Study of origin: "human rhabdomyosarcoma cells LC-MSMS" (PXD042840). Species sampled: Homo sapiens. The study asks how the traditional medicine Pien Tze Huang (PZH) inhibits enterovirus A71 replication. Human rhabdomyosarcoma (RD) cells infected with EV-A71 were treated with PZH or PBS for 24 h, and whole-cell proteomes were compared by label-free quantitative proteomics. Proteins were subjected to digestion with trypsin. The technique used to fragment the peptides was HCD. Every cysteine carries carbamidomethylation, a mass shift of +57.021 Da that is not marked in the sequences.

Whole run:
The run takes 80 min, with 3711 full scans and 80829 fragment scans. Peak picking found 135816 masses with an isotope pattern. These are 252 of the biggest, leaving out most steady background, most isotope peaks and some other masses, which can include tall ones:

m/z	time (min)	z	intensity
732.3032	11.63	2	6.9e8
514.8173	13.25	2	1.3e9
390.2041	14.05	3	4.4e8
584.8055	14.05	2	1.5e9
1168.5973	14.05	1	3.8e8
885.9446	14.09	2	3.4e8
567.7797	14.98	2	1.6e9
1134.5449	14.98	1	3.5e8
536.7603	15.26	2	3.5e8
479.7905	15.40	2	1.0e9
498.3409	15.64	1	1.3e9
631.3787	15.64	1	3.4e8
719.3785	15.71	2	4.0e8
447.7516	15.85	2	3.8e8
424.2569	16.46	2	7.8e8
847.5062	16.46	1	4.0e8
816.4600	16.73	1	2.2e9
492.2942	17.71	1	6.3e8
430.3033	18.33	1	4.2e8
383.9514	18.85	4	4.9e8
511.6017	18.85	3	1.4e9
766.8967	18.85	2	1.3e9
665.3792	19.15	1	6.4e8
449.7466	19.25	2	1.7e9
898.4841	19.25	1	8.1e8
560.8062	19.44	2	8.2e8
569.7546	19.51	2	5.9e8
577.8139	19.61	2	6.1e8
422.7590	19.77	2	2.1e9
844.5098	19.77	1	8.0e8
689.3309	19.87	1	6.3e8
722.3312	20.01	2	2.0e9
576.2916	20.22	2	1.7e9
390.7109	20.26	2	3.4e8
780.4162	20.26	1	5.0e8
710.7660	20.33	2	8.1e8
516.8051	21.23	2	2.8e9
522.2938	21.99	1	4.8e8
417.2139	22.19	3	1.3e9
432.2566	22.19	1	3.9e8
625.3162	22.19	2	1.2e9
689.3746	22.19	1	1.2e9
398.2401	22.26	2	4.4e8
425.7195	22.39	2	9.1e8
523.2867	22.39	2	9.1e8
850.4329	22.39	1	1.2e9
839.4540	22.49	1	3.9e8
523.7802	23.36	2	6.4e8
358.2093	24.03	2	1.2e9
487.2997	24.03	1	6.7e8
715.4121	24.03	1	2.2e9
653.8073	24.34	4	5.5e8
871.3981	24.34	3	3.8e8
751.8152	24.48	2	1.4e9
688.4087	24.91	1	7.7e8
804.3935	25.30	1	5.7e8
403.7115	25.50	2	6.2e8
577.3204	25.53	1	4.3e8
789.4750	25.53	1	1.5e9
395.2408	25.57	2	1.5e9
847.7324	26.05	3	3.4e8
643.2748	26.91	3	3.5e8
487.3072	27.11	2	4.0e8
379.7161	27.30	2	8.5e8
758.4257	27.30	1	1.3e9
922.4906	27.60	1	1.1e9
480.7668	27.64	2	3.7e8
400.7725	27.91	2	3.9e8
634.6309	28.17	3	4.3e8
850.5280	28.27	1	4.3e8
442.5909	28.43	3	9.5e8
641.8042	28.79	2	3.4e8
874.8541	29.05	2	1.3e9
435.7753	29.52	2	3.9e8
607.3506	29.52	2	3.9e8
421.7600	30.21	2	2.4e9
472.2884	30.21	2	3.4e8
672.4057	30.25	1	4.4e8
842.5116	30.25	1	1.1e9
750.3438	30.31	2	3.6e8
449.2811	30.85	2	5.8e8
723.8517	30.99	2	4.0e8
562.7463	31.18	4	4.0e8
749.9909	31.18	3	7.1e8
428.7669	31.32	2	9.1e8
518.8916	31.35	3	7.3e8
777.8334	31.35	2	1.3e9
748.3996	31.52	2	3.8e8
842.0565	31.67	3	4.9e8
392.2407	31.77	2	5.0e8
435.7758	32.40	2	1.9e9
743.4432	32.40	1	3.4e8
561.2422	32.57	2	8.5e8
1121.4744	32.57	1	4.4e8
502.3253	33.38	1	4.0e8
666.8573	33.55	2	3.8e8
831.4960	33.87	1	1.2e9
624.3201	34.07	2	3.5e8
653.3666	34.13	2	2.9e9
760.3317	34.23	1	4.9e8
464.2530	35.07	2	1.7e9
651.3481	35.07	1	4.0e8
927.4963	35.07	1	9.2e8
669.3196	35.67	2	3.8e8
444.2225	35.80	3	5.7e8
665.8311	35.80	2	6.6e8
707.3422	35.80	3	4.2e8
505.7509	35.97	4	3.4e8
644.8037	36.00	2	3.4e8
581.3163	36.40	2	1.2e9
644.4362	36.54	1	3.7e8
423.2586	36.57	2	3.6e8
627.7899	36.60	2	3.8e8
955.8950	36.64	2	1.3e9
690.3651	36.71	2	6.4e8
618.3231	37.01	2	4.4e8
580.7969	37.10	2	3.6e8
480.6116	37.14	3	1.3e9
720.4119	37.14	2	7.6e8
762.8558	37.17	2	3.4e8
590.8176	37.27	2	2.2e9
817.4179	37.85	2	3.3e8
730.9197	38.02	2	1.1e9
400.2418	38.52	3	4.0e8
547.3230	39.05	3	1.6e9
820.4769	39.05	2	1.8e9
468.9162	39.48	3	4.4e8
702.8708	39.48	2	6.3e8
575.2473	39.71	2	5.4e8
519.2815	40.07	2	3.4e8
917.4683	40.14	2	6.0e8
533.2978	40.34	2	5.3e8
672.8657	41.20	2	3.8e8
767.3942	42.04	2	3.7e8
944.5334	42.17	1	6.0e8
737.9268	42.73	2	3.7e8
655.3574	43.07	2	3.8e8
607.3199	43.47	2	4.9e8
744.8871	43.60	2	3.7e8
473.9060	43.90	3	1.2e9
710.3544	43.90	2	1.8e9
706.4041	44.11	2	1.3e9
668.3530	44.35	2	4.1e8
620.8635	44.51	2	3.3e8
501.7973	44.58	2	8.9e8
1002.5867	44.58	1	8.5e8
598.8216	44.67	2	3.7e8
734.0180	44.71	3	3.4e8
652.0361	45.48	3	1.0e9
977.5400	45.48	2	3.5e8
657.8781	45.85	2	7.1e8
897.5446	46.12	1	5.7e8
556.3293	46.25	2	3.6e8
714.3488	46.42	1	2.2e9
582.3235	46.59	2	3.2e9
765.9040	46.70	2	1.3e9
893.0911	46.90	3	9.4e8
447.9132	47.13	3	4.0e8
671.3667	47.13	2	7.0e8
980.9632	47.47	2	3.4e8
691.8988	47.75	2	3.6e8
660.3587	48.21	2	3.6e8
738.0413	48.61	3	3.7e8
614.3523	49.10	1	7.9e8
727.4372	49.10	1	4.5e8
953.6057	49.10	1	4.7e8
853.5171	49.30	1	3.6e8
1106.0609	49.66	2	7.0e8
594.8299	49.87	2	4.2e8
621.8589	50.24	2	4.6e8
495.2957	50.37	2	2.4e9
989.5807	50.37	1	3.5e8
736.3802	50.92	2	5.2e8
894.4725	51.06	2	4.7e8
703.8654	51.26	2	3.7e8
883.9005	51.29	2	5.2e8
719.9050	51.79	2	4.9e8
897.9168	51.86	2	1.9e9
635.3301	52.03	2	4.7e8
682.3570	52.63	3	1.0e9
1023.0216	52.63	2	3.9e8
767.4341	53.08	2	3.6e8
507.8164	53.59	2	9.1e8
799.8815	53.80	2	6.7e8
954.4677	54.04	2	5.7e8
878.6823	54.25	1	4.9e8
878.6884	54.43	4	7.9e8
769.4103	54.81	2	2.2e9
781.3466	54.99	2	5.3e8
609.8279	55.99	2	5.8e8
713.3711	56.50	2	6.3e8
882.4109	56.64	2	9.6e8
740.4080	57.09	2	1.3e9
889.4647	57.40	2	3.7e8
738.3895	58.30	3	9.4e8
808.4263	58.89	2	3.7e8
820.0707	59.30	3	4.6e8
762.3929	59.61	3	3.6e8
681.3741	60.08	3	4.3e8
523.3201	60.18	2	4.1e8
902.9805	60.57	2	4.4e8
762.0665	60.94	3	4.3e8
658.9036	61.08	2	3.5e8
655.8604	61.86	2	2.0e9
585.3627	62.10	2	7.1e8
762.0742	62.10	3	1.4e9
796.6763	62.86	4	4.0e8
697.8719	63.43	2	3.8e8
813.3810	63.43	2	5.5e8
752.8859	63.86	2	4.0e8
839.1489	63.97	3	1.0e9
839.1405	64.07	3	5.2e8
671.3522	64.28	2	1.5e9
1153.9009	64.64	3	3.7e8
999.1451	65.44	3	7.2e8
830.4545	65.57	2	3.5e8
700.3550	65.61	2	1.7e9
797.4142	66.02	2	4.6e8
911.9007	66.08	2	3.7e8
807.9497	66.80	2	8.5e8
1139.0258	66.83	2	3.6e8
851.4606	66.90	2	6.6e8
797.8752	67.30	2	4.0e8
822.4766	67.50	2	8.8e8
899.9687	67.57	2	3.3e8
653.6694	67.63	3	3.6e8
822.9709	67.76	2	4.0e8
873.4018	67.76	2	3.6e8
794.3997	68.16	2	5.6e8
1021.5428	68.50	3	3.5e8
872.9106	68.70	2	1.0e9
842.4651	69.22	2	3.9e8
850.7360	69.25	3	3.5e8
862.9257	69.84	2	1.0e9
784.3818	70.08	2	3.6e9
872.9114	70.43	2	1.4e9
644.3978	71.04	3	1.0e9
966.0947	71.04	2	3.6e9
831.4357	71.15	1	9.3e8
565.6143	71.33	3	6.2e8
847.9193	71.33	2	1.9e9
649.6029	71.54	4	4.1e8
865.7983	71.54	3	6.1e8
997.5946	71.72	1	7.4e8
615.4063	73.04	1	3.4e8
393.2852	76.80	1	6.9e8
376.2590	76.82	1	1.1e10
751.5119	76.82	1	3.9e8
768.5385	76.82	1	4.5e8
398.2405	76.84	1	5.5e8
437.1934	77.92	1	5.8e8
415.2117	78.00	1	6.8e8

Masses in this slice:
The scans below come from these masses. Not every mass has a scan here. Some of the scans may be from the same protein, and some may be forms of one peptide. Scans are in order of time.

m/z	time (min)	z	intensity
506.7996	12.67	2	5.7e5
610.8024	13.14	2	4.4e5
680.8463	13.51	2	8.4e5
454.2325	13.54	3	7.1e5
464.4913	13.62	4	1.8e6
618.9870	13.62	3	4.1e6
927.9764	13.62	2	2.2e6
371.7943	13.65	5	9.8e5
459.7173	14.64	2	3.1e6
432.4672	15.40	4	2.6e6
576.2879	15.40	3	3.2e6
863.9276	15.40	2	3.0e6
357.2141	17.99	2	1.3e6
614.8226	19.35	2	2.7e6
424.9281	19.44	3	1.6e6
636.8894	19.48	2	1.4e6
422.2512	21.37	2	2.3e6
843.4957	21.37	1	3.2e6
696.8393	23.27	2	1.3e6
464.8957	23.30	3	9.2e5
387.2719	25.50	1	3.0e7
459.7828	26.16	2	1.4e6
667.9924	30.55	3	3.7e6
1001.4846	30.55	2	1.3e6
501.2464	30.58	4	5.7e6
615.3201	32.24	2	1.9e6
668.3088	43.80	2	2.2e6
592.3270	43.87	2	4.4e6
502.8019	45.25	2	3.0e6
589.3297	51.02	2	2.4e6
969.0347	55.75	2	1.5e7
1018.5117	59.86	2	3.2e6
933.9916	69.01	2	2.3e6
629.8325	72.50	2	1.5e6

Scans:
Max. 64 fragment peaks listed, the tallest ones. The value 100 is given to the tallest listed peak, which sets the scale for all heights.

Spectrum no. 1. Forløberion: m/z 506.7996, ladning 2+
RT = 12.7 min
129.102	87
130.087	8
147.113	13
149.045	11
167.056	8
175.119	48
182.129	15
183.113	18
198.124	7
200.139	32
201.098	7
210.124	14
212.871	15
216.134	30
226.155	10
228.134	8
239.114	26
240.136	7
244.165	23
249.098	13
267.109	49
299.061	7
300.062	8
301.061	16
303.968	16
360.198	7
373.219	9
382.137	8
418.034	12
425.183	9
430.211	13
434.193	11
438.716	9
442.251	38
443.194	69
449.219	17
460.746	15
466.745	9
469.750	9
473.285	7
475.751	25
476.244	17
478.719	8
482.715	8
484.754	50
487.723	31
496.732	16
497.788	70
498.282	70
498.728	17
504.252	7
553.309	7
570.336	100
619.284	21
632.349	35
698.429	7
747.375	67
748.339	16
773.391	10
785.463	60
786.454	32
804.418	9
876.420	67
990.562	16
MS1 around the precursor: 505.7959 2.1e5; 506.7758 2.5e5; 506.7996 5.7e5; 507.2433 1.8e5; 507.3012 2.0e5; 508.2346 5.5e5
Top candidate: QVSKPLANR
Posterior probability: 99%
Other possibilities: none found
What each peak is:
  175.12 y1
  360.20 y3
  473.29 y4
  570.34 y5
  698.43 y6
  785.46 y7
  228.13 b2
  553.31 y5-NH3
  210.12 b2-H2O
  200.14 a2
  497.79 precursor-H2O++
  498.28 precursor-NH3++

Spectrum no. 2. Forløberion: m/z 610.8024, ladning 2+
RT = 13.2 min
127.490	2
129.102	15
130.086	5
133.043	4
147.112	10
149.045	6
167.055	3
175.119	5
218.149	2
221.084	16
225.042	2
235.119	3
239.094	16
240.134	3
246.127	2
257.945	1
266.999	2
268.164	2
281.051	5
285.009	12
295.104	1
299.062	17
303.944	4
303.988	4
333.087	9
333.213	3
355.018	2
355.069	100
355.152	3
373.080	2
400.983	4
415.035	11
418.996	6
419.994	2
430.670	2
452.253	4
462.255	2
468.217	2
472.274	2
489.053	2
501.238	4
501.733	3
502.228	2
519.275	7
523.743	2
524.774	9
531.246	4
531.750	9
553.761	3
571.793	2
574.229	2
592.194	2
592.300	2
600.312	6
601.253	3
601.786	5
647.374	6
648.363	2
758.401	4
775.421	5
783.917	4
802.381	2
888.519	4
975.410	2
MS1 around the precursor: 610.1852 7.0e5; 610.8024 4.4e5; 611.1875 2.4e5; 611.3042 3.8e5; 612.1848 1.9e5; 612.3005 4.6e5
Top candidate: GDCLQKGESVK
Posterior probability: 99%
Other possibilities: none found
What each peak is:
  147.11 y1
  333.21 y3
  462.26 y4
  519.28 y5
  647.37 y6
  775.42 y7
  888.52 y8
  524.77 y9++
  333.09 b3
  574.23 b5
  975.41 b9
  129.10 y1-H2O
  130.09 y1-NH3
  758.40 y7-NH3
  601.79 precursor-H2O++
  133.04 imm(C(cam))

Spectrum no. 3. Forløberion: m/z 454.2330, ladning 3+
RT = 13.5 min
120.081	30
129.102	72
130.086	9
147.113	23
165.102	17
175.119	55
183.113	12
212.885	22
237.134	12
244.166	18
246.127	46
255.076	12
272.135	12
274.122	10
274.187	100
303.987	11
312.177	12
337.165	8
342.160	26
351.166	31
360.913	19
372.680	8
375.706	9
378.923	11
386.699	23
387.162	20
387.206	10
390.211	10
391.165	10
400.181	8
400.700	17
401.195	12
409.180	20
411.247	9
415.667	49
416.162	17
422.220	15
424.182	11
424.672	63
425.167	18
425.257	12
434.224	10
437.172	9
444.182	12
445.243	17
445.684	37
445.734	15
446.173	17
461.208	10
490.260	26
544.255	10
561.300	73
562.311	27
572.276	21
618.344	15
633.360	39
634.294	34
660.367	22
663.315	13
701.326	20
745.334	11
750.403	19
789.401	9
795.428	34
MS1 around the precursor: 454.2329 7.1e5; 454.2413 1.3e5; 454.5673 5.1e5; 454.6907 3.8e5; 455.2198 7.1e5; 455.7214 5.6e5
Top candidate: DRN(deam)GKEVATDVR
Posterior probability: 98%
Other possibilities: none found
What each peak is:
  175.12 y1
  274.19 y2
  490.26 y4
  561.30 y5
  660.37 y6
  789.40 y7
  272.14 b2
  387.16 b3
  444.18 b4
  572.28 b5
  701.33 b6
  351.17 b6++
  400.70 b7++
  544.26 b10++
  386.70 y7-NH3++
  342.16 b6-H2O++

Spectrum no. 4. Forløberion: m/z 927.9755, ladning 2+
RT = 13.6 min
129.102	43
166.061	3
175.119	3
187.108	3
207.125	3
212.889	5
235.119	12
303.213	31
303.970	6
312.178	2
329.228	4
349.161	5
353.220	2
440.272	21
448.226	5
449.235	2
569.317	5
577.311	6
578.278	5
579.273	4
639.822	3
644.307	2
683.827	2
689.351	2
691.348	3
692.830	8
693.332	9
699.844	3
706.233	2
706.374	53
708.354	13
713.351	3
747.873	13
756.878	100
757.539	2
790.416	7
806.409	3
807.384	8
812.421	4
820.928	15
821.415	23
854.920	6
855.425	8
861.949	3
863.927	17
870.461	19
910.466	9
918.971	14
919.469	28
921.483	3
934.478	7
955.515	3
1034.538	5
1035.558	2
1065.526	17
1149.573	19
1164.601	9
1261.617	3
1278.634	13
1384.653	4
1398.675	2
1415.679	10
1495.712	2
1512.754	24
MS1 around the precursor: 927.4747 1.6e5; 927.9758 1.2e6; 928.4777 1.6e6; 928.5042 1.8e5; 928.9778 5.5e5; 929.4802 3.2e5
Top candidate: DVKPHNVMIDHEHRK
Posterior probability: 99%
Other possibilities: none found
What each peak is:
  303.21 y2
  440.27 y3
  569.32 y4
  706.37 y5
  821.42 y6
  934.48 y7
  1065.53 y8
  1164.60 y9
  1278.63 y10
  639.82 y10++
  1512.75 y12
  756.88 y12++
  820.93 y13++
  870.46 y14++
  577.31 b5
  691.35 b6
  790.42 b7
  1034.54 b9
  1149.57 b10
  1415.68 b12
  854.92 b14++
  129.10 y1-H2O
  689.35 y5-NH3
  1261.62 y10-NH3
  1398.68 y11-NH3
  699.84 y11-NH3++
  1495.71 y12-NH3
  747.87 y12-H2O++
  812.42 y13-NH3++
  861.95 y14-NH3++
  187.11 a2
  918.97 precursor-H2O++
  919.47 precursor-NH3++
  207.13 internal PH-CO
  235.12 internal PH
  349.16 internal PHN
  579.27 internal PHNVM
  855.43 b14++ iso1

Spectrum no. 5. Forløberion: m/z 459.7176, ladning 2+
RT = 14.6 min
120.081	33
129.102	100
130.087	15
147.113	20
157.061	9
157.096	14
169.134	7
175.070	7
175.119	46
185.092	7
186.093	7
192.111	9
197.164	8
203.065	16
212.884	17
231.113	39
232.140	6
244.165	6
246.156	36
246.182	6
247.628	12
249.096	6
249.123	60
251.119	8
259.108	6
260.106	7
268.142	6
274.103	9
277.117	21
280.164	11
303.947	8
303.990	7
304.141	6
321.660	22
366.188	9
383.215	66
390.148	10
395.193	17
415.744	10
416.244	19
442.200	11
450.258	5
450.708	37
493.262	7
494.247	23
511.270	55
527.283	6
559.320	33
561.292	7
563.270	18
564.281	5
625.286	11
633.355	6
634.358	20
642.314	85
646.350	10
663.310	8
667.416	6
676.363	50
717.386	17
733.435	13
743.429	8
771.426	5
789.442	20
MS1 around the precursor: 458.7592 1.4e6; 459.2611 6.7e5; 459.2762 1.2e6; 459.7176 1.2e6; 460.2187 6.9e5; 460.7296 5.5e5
Top candidate: EFMQHAR
Posterior probability: 99%
Other possibilities: none found
What each peak is:
  175.12 y1
  246.16 y2
  383.22 y3
  511.27 y4
  642.31 y5
  321.66 y5++
  395.19 y6++
  277.12 b2
  366.19 y3-NH3
  493.26 y4-H2O
  494.25 y4-NH3
  247.63 y4-NH3++
  625.29 y5-NH3
  259.11 b2-H2O
  390.15 b3-H2O
  249.12 a2
  450.71 precursor-H2O++
  260.11 internal MQ
  120.08 imm(F)

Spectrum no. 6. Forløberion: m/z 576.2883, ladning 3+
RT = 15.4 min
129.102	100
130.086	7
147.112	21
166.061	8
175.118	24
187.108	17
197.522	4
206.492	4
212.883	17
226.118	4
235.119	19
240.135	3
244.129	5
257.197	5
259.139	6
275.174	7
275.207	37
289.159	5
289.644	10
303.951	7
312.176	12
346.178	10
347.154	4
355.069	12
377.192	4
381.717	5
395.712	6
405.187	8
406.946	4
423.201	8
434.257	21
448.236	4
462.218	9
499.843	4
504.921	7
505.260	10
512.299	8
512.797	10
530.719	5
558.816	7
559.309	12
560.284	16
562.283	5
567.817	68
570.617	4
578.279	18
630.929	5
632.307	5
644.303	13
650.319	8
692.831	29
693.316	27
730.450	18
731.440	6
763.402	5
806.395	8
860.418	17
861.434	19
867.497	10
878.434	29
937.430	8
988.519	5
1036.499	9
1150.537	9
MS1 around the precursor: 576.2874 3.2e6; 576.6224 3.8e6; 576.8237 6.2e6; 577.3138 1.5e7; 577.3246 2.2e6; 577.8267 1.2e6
Compared with scan 4, the neutral mass is about 128.09 Da lighter. Shifted by that mass: that scan's y2 to 175.12 (y1 here), y3 to 312.18 (y2 here), y5 to 578.28 (y4 here), y6 to 693.32 (y5 here), y7 to 806.40 (y6 here).
Top candidate: DVKPHNVMIDHEHR
Posterior probability: 99%
Other possibilities: none found
What each peak is:
  175.12 y1
  312.18 y2
  578.28 y4
  289.64 y4++
  693.32 y5
  347.15 y5++
  806.40 y6
  937.43 y7
  1036.50 y8
  1150.54 y9
  644.30 y10++
  692.83 y11++
  504.92 y12+++
  289.16 b5++
  346.18 b6++
  395.71 b7++
  559.31 b5-H2O
  560.28 b5-NH3
  187.11 a2
  570.62 precursor-NH3+++
  505.26 y12+++ iso1

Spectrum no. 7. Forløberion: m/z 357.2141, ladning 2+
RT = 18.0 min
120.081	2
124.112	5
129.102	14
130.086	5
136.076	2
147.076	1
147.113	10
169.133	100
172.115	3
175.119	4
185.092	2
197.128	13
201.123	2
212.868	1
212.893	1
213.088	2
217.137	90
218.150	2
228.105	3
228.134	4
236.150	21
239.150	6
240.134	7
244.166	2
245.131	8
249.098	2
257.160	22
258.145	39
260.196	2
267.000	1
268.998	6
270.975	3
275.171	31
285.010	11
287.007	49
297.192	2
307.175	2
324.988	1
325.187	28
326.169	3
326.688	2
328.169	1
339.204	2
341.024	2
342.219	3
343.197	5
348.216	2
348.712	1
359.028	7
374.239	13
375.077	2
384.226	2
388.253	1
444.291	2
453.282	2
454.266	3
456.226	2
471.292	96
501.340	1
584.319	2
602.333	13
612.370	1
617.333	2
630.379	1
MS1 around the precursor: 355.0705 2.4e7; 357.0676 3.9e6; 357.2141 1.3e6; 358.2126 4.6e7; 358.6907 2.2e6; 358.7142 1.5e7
Top candidate: (pyro)-QTLLGAK
Posterior probability: 90%
Other possibilities: none found
What each peak is:
  147.11 y1
  218.15 y2
  275.17 y3
  388.25 y4
  501.34 y5
  213.09 b2
  326.17 b3
  129.10 y1-H2O
  130.09 y1-NH3
  201.12 y2-NH3
  257.16 y3-H2O
  258.15 y3-NH3
  185.09 a2

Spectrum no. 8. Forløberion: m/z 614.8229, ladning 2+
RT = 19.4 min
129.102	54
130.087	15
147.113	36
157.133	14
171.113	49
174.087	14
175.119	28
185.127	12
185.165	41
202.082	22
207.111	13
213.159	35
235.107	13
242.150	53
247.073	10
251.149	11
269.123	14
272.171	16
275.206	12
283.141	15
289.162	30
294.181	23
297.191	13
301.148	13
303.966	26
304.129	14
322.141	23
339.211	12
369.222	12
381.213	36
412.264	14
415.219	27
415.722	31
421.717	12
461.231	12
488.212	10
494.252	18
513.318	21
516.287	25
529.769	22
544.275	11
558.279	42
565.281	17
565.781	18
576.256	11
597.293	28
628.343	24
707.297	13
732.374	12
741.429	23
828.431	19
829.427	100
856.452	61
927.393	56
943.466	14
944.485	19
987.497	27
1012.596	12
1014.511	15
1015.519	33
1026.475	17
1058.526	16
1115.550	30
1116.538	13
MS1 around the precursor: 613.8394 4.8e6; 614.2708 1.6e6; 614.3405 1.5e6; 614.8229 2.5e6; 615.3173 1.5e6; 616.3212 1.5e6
Top candidate: LGAMDIDTHKK
Posterior probability: 99%
Other possibilities: none found
What each peak is:
  147.11 y1
  275.21 y2
  412.26 y3
  513.32 y4
  628.34 y5
  741.43 y6
  856.45 y7
  987.50 y8
  494.25 y8++
  1058.53 y9
  529.77 y9++
  1115.55 y10
  558.28 y10++
  171.11 b2
  242.15 b3
  488.21 b5
  129.10 y1-H2O
  130.09 y1-NH3

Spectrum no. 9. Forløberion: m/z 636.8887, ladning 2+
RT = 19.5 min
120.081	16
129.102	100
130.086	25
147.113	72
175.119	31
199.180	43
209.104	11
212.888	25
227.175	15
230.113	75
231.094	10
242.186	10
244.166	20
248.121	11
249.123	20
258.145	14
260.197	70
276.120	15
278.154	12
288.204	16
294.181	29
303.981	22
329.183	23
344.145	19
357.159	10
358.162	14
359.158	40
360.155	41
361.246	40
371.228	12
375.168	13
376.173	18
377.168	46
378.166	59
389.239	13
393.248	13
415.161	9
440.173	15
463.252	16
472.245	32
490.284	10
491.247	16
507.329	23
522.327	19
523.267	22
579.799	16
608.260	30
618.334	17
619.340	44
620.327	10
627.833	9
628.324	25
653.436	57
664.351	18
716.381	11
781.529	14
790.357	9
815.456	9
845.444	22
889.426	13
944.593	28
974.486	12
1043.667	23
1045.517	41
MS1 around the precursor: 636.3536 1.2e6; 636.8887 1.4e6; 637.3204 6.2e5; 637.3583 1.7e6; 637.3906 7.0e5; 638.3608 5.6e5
Top candidate: TQVYKPPALKK
Posterior probability: 95%
Other possibilities: none found
What each peak is:
  147.11 y1
  653.44 y6
  781.53 y7
  944.59 y8
  1043.67 y9
  522.33 y9++
  230.11 b2
  329.18 b3
  129.10 y1-H2O
  130.09 y1-NH3
  507.33 internal PPALK

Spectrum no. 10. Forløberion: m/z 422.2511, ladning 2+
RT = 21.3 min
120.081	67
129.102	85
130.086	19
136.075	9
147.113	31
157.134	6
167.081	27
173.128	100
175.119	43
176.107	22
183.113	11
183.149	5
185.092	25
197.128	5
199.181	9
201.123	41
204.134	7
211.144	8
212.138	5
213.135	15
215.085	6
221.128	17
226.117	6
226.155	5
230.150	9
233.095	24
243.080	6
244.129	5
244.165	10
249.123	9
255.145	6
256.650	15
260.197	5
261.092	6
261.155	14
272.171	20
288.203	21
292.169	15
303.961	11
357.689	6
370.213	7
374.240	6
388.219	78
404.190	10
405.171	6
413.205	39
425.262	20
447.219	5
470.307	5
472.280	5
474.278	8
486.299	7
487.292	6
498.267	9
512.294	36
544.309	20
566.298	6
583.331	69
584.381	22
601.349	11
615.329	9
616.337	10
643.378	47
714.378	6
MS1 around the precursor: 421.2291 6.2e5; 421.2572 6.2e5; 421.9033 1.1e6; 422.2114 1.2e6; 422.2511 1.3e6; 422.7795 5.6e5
Top candidate: TVVGVPSGK
Posterior probability: 99%
Other possibilities: none found
What each peak is:
  147.11 y1
  204.13 y2
  388.22 y4
  487.29 y5
  544.31 y6
  643.38 y7
  201.12 b2
  129.10 y1-H2O
  130.09 y1-NH3
  370.21 y4-H2O
  183.11 b2-H2O
  173.13 a2

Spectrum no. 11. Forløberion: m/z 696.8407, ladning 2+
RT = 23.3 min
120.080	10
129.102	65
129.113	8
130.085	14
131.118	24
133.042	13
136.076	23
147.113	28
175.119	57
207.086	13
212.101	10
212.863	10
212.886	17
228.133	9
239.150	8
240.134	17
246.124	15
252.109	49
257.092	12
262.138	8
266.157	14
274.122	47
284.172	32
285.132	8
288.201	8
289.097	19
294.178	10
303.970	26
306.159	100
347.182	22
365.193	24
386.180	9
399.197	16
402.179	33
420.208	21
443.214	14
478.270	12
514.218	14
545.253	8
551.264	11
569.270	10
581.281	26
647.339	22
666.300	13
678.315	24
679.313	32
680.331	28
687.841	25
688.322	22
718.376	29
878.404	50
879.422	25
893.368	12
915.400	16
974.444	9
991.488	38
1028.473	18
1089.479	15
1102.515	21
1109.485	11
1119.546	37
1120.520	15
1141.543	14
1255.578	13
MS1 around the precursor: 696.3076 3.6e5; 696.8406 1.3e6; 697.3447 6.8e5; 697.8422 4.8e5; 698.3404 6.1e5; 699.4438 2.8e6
Top candidate: HNIICLQN(deam)DHK
Posterior probability: 98%
Other possibilities: none found
What each peak is:
  147.11 y1
  284.17 y2
  399.20 y3
  514.22 y4
  915.40 y7
  1028.47 y8
  252.11 b2
  365.19 b3
  478.27 b4
  1109.49 b9
  129.10 y1-H2O
  130.09 y1-NH3
  347.18 b3-H2O
  687.84 precursor-H2O++
  688.32 precursor-NH3++
  402.18 internal CLQ
  133.04 imm(C(cam))

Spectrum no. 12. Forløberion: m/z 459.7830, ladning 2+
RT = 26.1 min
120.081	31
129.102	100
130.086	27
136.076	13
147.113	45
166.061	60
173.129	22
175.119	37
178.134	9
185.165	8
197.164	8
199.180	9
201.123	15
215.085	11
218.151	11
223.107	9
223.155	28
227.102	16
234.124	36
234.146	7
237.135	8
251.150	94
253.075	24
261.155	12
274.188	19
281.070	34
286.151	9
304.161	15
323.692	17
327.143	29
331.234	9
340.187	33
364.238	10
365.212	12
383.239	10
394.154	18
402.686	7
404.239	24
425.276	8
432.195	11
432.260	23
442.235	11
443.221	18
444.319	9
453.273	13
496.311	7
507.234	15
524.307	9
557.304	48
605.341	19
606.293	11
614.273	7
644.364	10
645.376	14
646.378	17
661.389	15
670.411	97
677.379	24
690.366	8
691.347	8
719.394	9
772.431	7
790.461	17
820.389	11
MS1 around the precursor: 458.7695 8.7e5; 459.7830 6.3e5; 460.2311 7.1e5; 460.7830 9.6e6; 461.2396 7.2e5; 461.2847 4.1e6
Top candidate: KLFFHVK
Posterior probability: 85%
Other possibilities: something else (confidence 15%)
What each peak is:
  147.11 y1
  383.24 y3
  677.38 y5
  790.46 y6
  129.10 y1-H2O
  130.09 y1-NH3
  120.08 imm(F)

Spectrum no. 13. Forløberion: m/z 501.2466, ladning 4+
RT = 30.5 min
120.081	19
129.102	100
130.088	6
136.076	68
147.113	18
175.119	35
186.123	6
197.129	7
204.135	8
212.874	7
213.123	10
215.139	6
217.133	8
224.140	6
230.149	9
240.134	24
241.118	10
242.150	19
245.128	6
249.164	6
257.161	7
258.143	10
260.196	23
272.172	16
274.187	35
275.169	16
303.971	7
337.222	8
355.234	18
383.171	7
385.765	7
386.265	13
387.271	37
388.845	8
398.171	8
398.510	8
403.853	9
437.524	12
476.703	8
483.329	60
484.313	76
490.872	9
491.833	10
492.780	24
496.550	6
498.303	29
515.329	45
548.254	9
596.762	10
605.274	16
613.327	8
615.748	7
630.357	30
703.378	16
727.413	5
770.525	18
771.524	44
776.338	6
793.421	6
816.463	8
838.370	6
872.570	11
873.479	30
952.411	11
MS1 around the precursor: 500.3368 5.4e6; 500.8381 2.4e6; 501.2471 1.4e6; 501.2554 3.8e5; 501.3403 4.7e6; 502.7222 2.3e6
Top candidate: KEPFFHGHDNYDQLVR
Posterior probability: 99%
Other possibilities: none found
What each peak is:
  175.12 y1
  274.19 y2
  387.27 y3
  515.33 y4
  630.36 y5
  793.42 y6
  258.14 b2
  548.25 b9++
  605.27 b10++
  403.85 b10+++
  496.55 b12+++
  257.16 y2-NH3
  498.30 y4-NH3
  613.33 y5-NH3
  240.13 b2-H2O
  241.12 b2-NH3
  596.76 b10-NH3++
  230.15 a2
  120.08 imm(F)
  136.08 imm(Y)
Further peaks fit a co-eluting peptide: KGIWLEAGK [z=2] - y1 147.11, b2 186.12, y2 204.14, y3 275.17, y6 703.38, b6 727.41, y7 816.46, y8 873.48

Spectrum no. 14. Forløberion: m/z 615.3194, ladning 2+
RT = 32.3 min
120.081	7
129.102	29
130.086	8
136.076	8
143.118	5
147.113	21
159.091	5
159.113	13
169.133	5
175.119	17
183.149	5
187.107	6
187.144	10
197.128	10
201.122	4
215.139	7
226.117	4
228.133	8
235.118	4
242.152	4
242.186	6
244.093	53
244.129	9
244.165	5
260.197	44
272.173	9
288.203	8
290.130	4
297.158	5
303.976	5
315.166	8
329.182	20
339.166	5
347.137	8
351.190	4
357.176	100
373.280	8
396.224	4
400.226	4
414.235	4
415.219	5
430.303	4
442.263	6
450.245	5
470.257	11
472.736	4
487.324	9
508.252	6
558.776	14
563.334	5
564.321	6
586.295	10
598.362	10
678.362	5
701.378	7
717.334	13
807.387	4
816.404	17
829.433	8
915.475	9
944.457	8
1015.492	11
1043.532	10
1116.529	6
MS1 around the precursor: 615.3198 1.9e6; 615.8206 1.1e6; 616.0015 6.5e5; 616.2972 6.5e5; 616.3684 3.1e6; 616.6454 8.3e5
Top candidate: ITADGAHFELR
Posterior probability: 99%
Other possibilities: none found
What each peak is:
  175.12 y1
  288.20 y2
  701.38 y5
  351.19 y5++
  829.43 y7
  415.22 y7++
  944.46 y8
  472.74 y8++
  1015.49 y9
  508.25 y9++
  558.78 y10++
  215.14 b2
  197.13 b2-H2O
  187.14 a2
  244.09 internal ADG
  120.08 imm(F)

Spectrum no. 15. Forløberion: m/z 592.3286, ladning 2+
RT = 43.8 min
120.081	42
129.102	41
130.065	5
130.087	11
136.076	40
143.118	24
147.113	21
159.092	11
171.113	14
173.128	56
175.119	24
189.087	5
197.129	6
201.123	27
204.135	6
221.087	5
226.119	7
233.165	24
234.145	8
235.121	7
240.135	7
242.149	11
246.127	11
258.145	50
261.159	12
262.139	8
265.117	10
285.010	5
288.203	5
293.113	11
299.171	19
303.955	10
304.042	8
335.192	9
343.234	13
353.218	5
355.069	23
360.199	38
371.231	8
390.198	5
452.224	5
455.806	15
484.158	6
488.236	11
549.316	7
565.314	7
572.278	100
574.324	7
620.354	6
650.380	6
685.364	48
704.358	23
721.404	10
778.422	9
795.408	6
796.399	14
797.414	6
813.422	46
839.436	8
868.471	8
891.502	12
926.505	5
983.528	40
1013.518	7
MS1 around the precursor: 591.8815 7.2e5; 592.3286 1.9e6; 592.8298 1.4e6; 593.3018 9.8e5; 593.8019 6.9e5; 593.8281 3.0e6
Top candidate: SLGLQLPDGQR
Posterior probability: 99%
Other possibilities: none found
What each peak is:
  175.12 y1
  360.20 y3
  572.28 y5
  685.36 y6
  813.42 y7
  926.51 y8
  983.53 y9
  201.12 b2
  258.15 b3
  371.23 b4
  795.41 y7-H2O
  796.40 y7-NH3
  240.14 b3-H2O
  353.22 b4-H2O
  173.13 a2
  343.23 a4
  143.12 internal LG-CO
  171.11 internal LG
  242.15 internal LQ
  299.17 internal GLQ
Further peaks fit a co-eluting peptide: TSEFTAAFVGR [z=2] - b2 189.09, y5 549.32, y6 620.35, y7 721.40, y8 868.47

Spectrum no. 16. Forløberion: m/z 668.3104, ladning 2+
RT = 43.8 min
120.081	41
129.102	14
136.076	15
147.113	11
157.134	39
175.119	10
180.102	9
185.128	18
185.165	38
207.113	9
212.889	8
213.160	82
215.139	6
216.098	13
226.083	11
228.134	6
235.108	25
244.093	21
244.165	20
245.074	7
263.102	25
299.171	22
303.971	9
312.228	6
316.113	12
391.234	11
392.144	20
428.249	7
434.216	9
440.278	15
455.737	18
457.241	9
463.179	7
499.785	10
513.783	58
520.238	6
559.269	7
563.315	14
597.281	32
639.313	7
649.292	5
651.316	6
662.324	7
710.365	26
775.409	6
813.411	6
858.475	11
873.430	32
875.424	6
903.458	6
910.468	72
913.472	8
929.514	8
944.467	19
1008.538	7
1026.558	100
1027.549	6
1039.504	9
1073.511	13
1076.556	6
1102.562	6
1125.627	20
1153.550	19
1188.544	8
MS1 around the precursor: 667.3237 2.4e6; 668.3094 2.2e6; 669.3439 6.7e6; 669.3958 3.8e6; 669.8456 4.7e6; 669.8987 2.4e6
Top candidate: FDEAYIYMQR
Posterior probability: 99%
Other possibilities: none found
What each peak is:
  175.12 y1
  434.22 y3
  597.28 y4
  710.37 y5
  873.43 y6
  944.47 y7
  1073.51 y8
  1188.54 y9
  263.10 b2
  392.14 b3
  463.18 b4
  235.11 a2
  316.11 internal DEA
  120.08 imm(F)
  136.08 imm(Y)

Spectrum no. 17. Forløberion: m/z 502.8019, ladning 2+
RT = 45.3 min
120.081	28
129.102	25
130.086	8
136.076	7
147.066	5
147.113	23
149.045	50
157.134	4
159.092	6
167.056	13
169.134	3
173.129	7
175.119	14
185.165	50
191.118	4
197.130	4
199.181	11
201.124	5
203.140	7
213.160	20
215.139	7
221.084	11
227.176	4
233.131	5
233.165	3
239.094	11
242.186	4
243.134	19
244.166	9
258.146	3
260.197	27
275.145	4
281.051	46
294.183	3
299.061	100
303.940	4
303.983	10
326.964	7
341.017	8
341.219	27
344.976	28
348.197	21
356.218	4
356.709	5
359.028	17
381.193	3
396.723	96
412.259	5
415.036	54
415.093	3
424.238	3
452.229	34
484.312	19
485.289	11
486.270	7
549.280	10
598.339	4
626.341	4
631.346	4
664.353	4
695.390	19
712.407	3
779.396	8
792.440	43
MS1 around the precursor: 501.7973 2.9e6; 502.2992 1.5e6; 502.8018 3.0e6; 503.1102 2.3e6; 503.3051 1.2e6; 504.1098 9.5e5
Top candidate: IVPPWAPPK
Posterior probability: 99%
Other possibilities: none found
What each peak is:
  147.11 y1
  244.17 y2
  341.22 y3
  412.26 y4
  598.34 y5
  695.39 y6
  348.20 y6++
  792.44 y7
  396.72 y7++
  213.16 b2
  129.10 y1-H2O
  130.09 y1-NH3
  185.17 a2
  294.18 internal VPP
  381.19 internal PPW
  452.23 internal PPWA
  549.28 internal PPWAP
  159.09 imm(W)

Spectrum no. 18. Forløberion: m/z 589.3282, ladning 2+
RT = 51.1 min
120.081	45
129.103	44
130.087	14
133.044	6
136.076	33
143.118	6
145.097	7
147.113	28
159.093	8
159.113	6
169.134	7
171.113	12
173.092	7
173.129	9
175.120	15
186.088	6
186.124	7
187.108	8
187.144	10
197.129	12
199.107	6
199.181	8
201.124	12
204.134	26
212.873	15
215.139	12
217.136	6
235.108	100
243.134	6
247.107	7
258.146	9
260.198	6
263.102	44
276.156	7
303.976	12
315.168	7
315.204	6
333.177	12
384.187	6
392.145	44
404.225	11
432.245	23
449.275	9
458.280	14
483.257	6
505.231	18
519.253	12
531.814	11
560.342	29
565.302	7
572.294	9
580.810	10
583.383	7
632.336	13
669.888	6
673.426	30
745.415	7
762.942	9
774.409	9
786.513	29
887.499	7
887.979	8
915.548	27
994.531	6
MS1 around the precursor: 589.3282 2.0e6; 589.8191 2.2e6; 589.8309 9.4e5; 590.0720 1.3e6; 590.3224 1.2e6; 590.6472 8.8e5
Top candidate: DFELIKVEGK
Posterior probability: 99%
Other possibilities: none found
What each peak is:
  147.11 y1
  204.13 y2
  333.18 y3
  432.25 y4
  560.34 y5
  673.43 y6
  786.51 y7
  915.55 y8
  458.28 y8++
  531.81 y9++
  263.10 b2
  392.15 b3
  505.23 b4
  129.10 y1-H2O
  130.09 y1-NH3
  186.12 y2-H2O
  187.11 y2-NH3
  315.17 y3-H2O
  449.28 y8-H2O++
  235.11 a2
  580.81 precursor-NH3++
  215.14 internal EL-CO
  243.13 internal EL
  120.08 imm(F)

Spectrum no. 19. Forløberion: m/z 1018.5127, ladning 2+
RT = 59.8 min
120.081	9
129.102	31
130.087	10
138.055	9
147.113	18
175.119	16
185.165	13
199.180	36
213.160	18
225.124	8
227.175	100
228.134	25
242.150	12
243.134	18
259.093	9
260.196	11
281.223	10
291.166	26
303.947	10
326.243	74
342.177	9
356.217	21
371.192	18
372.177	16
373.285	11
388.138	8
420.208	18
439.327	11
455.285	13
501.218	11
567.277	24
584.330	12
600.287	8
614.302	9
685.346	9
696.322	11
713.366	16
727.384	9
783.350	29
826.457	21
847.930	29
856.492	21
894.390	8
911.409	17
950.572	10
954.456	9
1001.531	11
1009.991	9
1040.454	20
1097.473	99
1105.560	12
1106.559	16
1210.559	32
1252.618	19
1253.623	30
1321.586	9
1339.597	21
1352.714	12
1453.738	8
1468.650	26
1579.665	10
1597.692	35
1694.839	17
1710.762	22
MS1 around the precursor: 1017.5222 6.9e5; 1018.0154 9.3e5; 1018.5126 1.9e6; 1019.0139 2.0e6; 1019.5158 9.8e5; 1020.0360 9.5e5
Top candidate: LNNPGSTVFTEDCN(deam)ILLK
Posterior probability: 70%
Other possibilities: something else (confidence 30%)
What each peak is:
  147.11 y1
  260.20 y2
  373.29 y3
  1106.56 y9
  1253.62 y10
  1453.74 y12
  727.38 y12++
  1694.84 y15
  847.93 y15++
  228.13 b2
  342.18 b3
  129.10 y1-H2O
  130.09 y1-NH3
  1009.99 precursor-NH3++
  120.08 imm(F)

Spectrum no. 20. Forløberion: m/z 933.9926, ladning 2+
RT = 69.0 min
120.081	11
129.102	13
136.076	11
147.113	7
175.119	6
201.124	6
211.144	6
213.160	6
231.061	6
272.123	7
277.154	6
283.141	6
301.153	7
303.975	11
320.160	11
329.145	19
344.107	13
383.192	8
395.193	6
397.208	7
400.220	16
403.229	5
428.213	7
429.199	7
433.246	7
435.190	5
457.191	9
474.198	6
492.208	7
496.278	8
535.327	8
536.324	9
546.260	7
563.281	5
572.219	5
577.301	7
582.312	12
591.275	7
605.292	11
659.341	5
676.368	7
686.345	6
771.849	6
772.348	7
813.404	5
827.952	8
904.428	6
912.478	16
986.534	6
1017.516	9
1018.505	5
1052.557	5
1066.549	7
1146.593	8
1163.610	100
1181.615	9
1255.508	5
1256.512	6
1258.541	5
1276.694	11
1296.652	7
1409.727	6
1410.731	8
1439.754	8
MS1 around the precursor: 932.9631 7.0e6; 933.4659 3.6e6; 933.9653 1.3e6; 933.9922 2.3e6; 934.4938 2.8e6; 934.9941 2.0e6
Top candidate: VGDGVYLPPEAFTFNIK
Posterior probability: 90%
Other possibilities: none found
What each peak is:
  147.11 y1
  1066.55 y9
  1163.61 y10
  582.31 y10++
  1276.69 y11
  1439.75 y12
  272.12 b3
  329.15 b4
  428.21 b5
  591.28 b6
  1146.59 y10-NH3
  686.35 b7-H2O
  129.10 a2
  400.22 a5
  563.28 a6
  320.16 internal GVY
  395.19 internal PPEA
  433.25 internal GVYL
  435.19 internal DGVY
  120.08 imm(F)
  136.08 imm(Y)

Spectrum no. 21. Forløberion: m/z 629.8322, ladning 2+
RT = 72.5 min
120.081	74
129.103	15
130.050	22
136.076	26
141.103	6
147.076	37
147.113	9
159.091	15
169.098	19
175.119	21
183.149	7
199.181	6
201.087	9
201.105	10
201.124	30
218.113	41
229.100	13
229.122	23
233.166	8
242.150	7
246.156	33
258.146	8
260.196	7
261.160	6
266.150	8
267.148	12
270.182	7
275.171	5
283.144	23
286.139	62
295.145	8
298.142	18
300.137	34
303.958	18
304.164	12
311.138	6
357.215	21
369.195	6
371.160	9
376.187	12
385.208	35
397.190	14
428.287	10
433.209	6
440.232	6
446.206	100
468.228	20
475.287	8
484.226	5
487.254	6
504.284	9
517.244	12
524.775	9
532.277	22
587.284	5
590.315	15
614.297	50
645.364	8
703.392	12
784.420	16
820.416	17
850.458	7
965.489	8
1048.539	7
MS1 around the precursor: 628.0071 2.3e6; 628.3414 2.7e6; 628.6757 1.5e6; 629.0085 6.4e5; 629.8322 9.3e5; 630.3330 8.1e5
Top candidate: DLGVFIPAPMAQ
Posterior probability: 99%
Other possibilities: none found
What each peak is:
  147.08 y1
  218.11 y2
  446.21 y4
  517.24 y5
  614.30 y6
  229.12 b2
  286.14 b3
  385.21 b4
  532.28 b5
  645.36 b6
  130.05 y1-NH3
  201.09 y2-NH3
  201.12 a2
  258.15 a3
  357.22 a4
  504.28 a5
  141.10 internal PA-CO
  169.10 internal PA
  201.11 internal PM-CO
  229.10 internal PM
  233.17 internal FI-CO
  261.16 internal FI
  266.15 internal PAP
  270.18 internal LGV
  300.14 internal APM
  304.16 internal GVF
  397.19 internal PAPM
  468.23 internal PAPMA
  120.08 imm(F)

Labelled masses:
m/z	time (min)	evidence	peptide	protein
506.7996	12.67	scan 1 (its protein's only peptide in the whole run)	QVSKPLANR	OPA3 (rests on one peptide)
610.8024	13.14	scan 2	GDCLQKGESVK	CSDE1
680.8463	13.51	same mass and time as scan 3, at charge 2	DRN(deam)GKEVATDVR	CSDE1
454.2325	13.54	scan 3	DRN(deam)GKEVATDVR	CSDE1
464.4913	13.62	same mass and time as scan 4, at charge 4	DVKPHNVMIDHEHRK	CSNK2A1 (or a close relative)
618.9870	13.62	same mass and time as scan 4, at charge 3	DVKPHNVMIDHEHRK	CSNK2A1 (or a close relative)
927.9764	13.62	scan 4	DVKPHNVMIDHEHRK	CSNK2A1 (or a close relative)
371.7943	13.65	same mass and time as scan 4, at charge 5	DVKPHNVMIDHEHRK	CSNK2A1 (or a close relative)
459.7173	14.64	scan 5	EFMQHAR	MRPL45
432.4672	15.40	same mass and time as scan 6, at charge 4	DVKPHNVMIDHEHR	CSNK2A1 (or a close relative)
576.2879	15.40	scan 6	DVKPHNVMIDHEHR	CSNK2A1 (or a close relative)
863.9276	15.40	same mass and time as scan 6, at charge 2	DVKPHNVMIDHEHR	CSNK2A1 (or a close relative)
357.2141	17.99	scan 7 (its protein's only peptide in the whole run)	(pyro)-QTLLGAK	ARHGAP21 (rests on one peptide)
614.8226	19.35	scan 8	LGAMDIDTHKK	WDR43
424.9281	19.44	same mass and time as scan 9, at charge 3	TQVYKPPALKK	ZC2HC1A
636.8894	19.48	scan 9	TQVYKPPALKK	ZC2HC1A
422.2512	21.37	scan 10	TVVGVPSGK	ZC2HC1A
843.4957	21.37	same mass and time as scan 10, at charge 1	TVVGVPSGK	ZC2HC1A
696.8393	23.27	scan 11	HNIICLQN(deam)DHK	PSMD9
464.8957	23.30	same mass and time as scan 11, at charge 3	HNIICLQN(deam)DHK	PSMD9
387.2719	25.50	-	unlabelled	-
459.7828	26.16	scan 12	KLFFHVK	CSDE1
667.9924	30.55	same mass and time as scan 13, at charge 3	KEPFFHGHDNYDQLVR	CSNK2A1
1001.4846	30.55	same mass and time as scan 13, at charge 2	KEPFFHGHDNYDQLVR	CSNK2A1
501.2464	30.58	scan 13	KEPFFHGHDNYDQLVR	CSNK2A1
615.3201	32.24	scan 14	ITADGAHFELR	CHERP
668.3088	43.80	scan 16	FDEAYIYMQR	TTC19
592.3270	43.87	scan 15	SLGLQLPDGQR	PFAS
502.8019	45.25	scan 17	IVPPWAPPK	MRPL45
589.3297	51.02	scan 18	DFELIKVEGK	CCT5
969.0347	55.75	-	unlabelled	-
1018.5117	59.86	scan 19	LNNPGSTVFTEDCN(deam)ILLK (uncertain)	DNMT1, if the peptide is right
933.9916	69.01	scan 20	VGDGVYLPPEAFTFNIK	DNMT1
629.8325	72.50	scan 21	DLGVFIPAPMAQ	EIF4G2

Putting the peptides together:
- Scans 2, 3 and 12: 3 peptides of Cold shock domain-containing protein E1 (CSDE1, O75534). These scans cover residues 235-246, 643-653 and 697-703 of its 798 residues.
- Scans 4, 6 and 13: 3 peptides of Casein kinase II subunit alpha (CSNK2A1, P68400). These scans cover residues 156-170 and 229-244 of its 391 residues. 2 of the peptides could also come from a close relative.
- Scans 5 and 17: 2 peptides of Large ribosomal subunit protein mL45 (MRPL45, Q9BRJ2). These scans cover residues 55-61 and 265-273 of its 306 residues.
- Scans 9 and 10: 2 peptides of Zinc finger C2HC domain-containing protein 1A (ZC2HC1A, Q96GY0). These scans cover residues 166-176 and 199-207 of its 325 residues.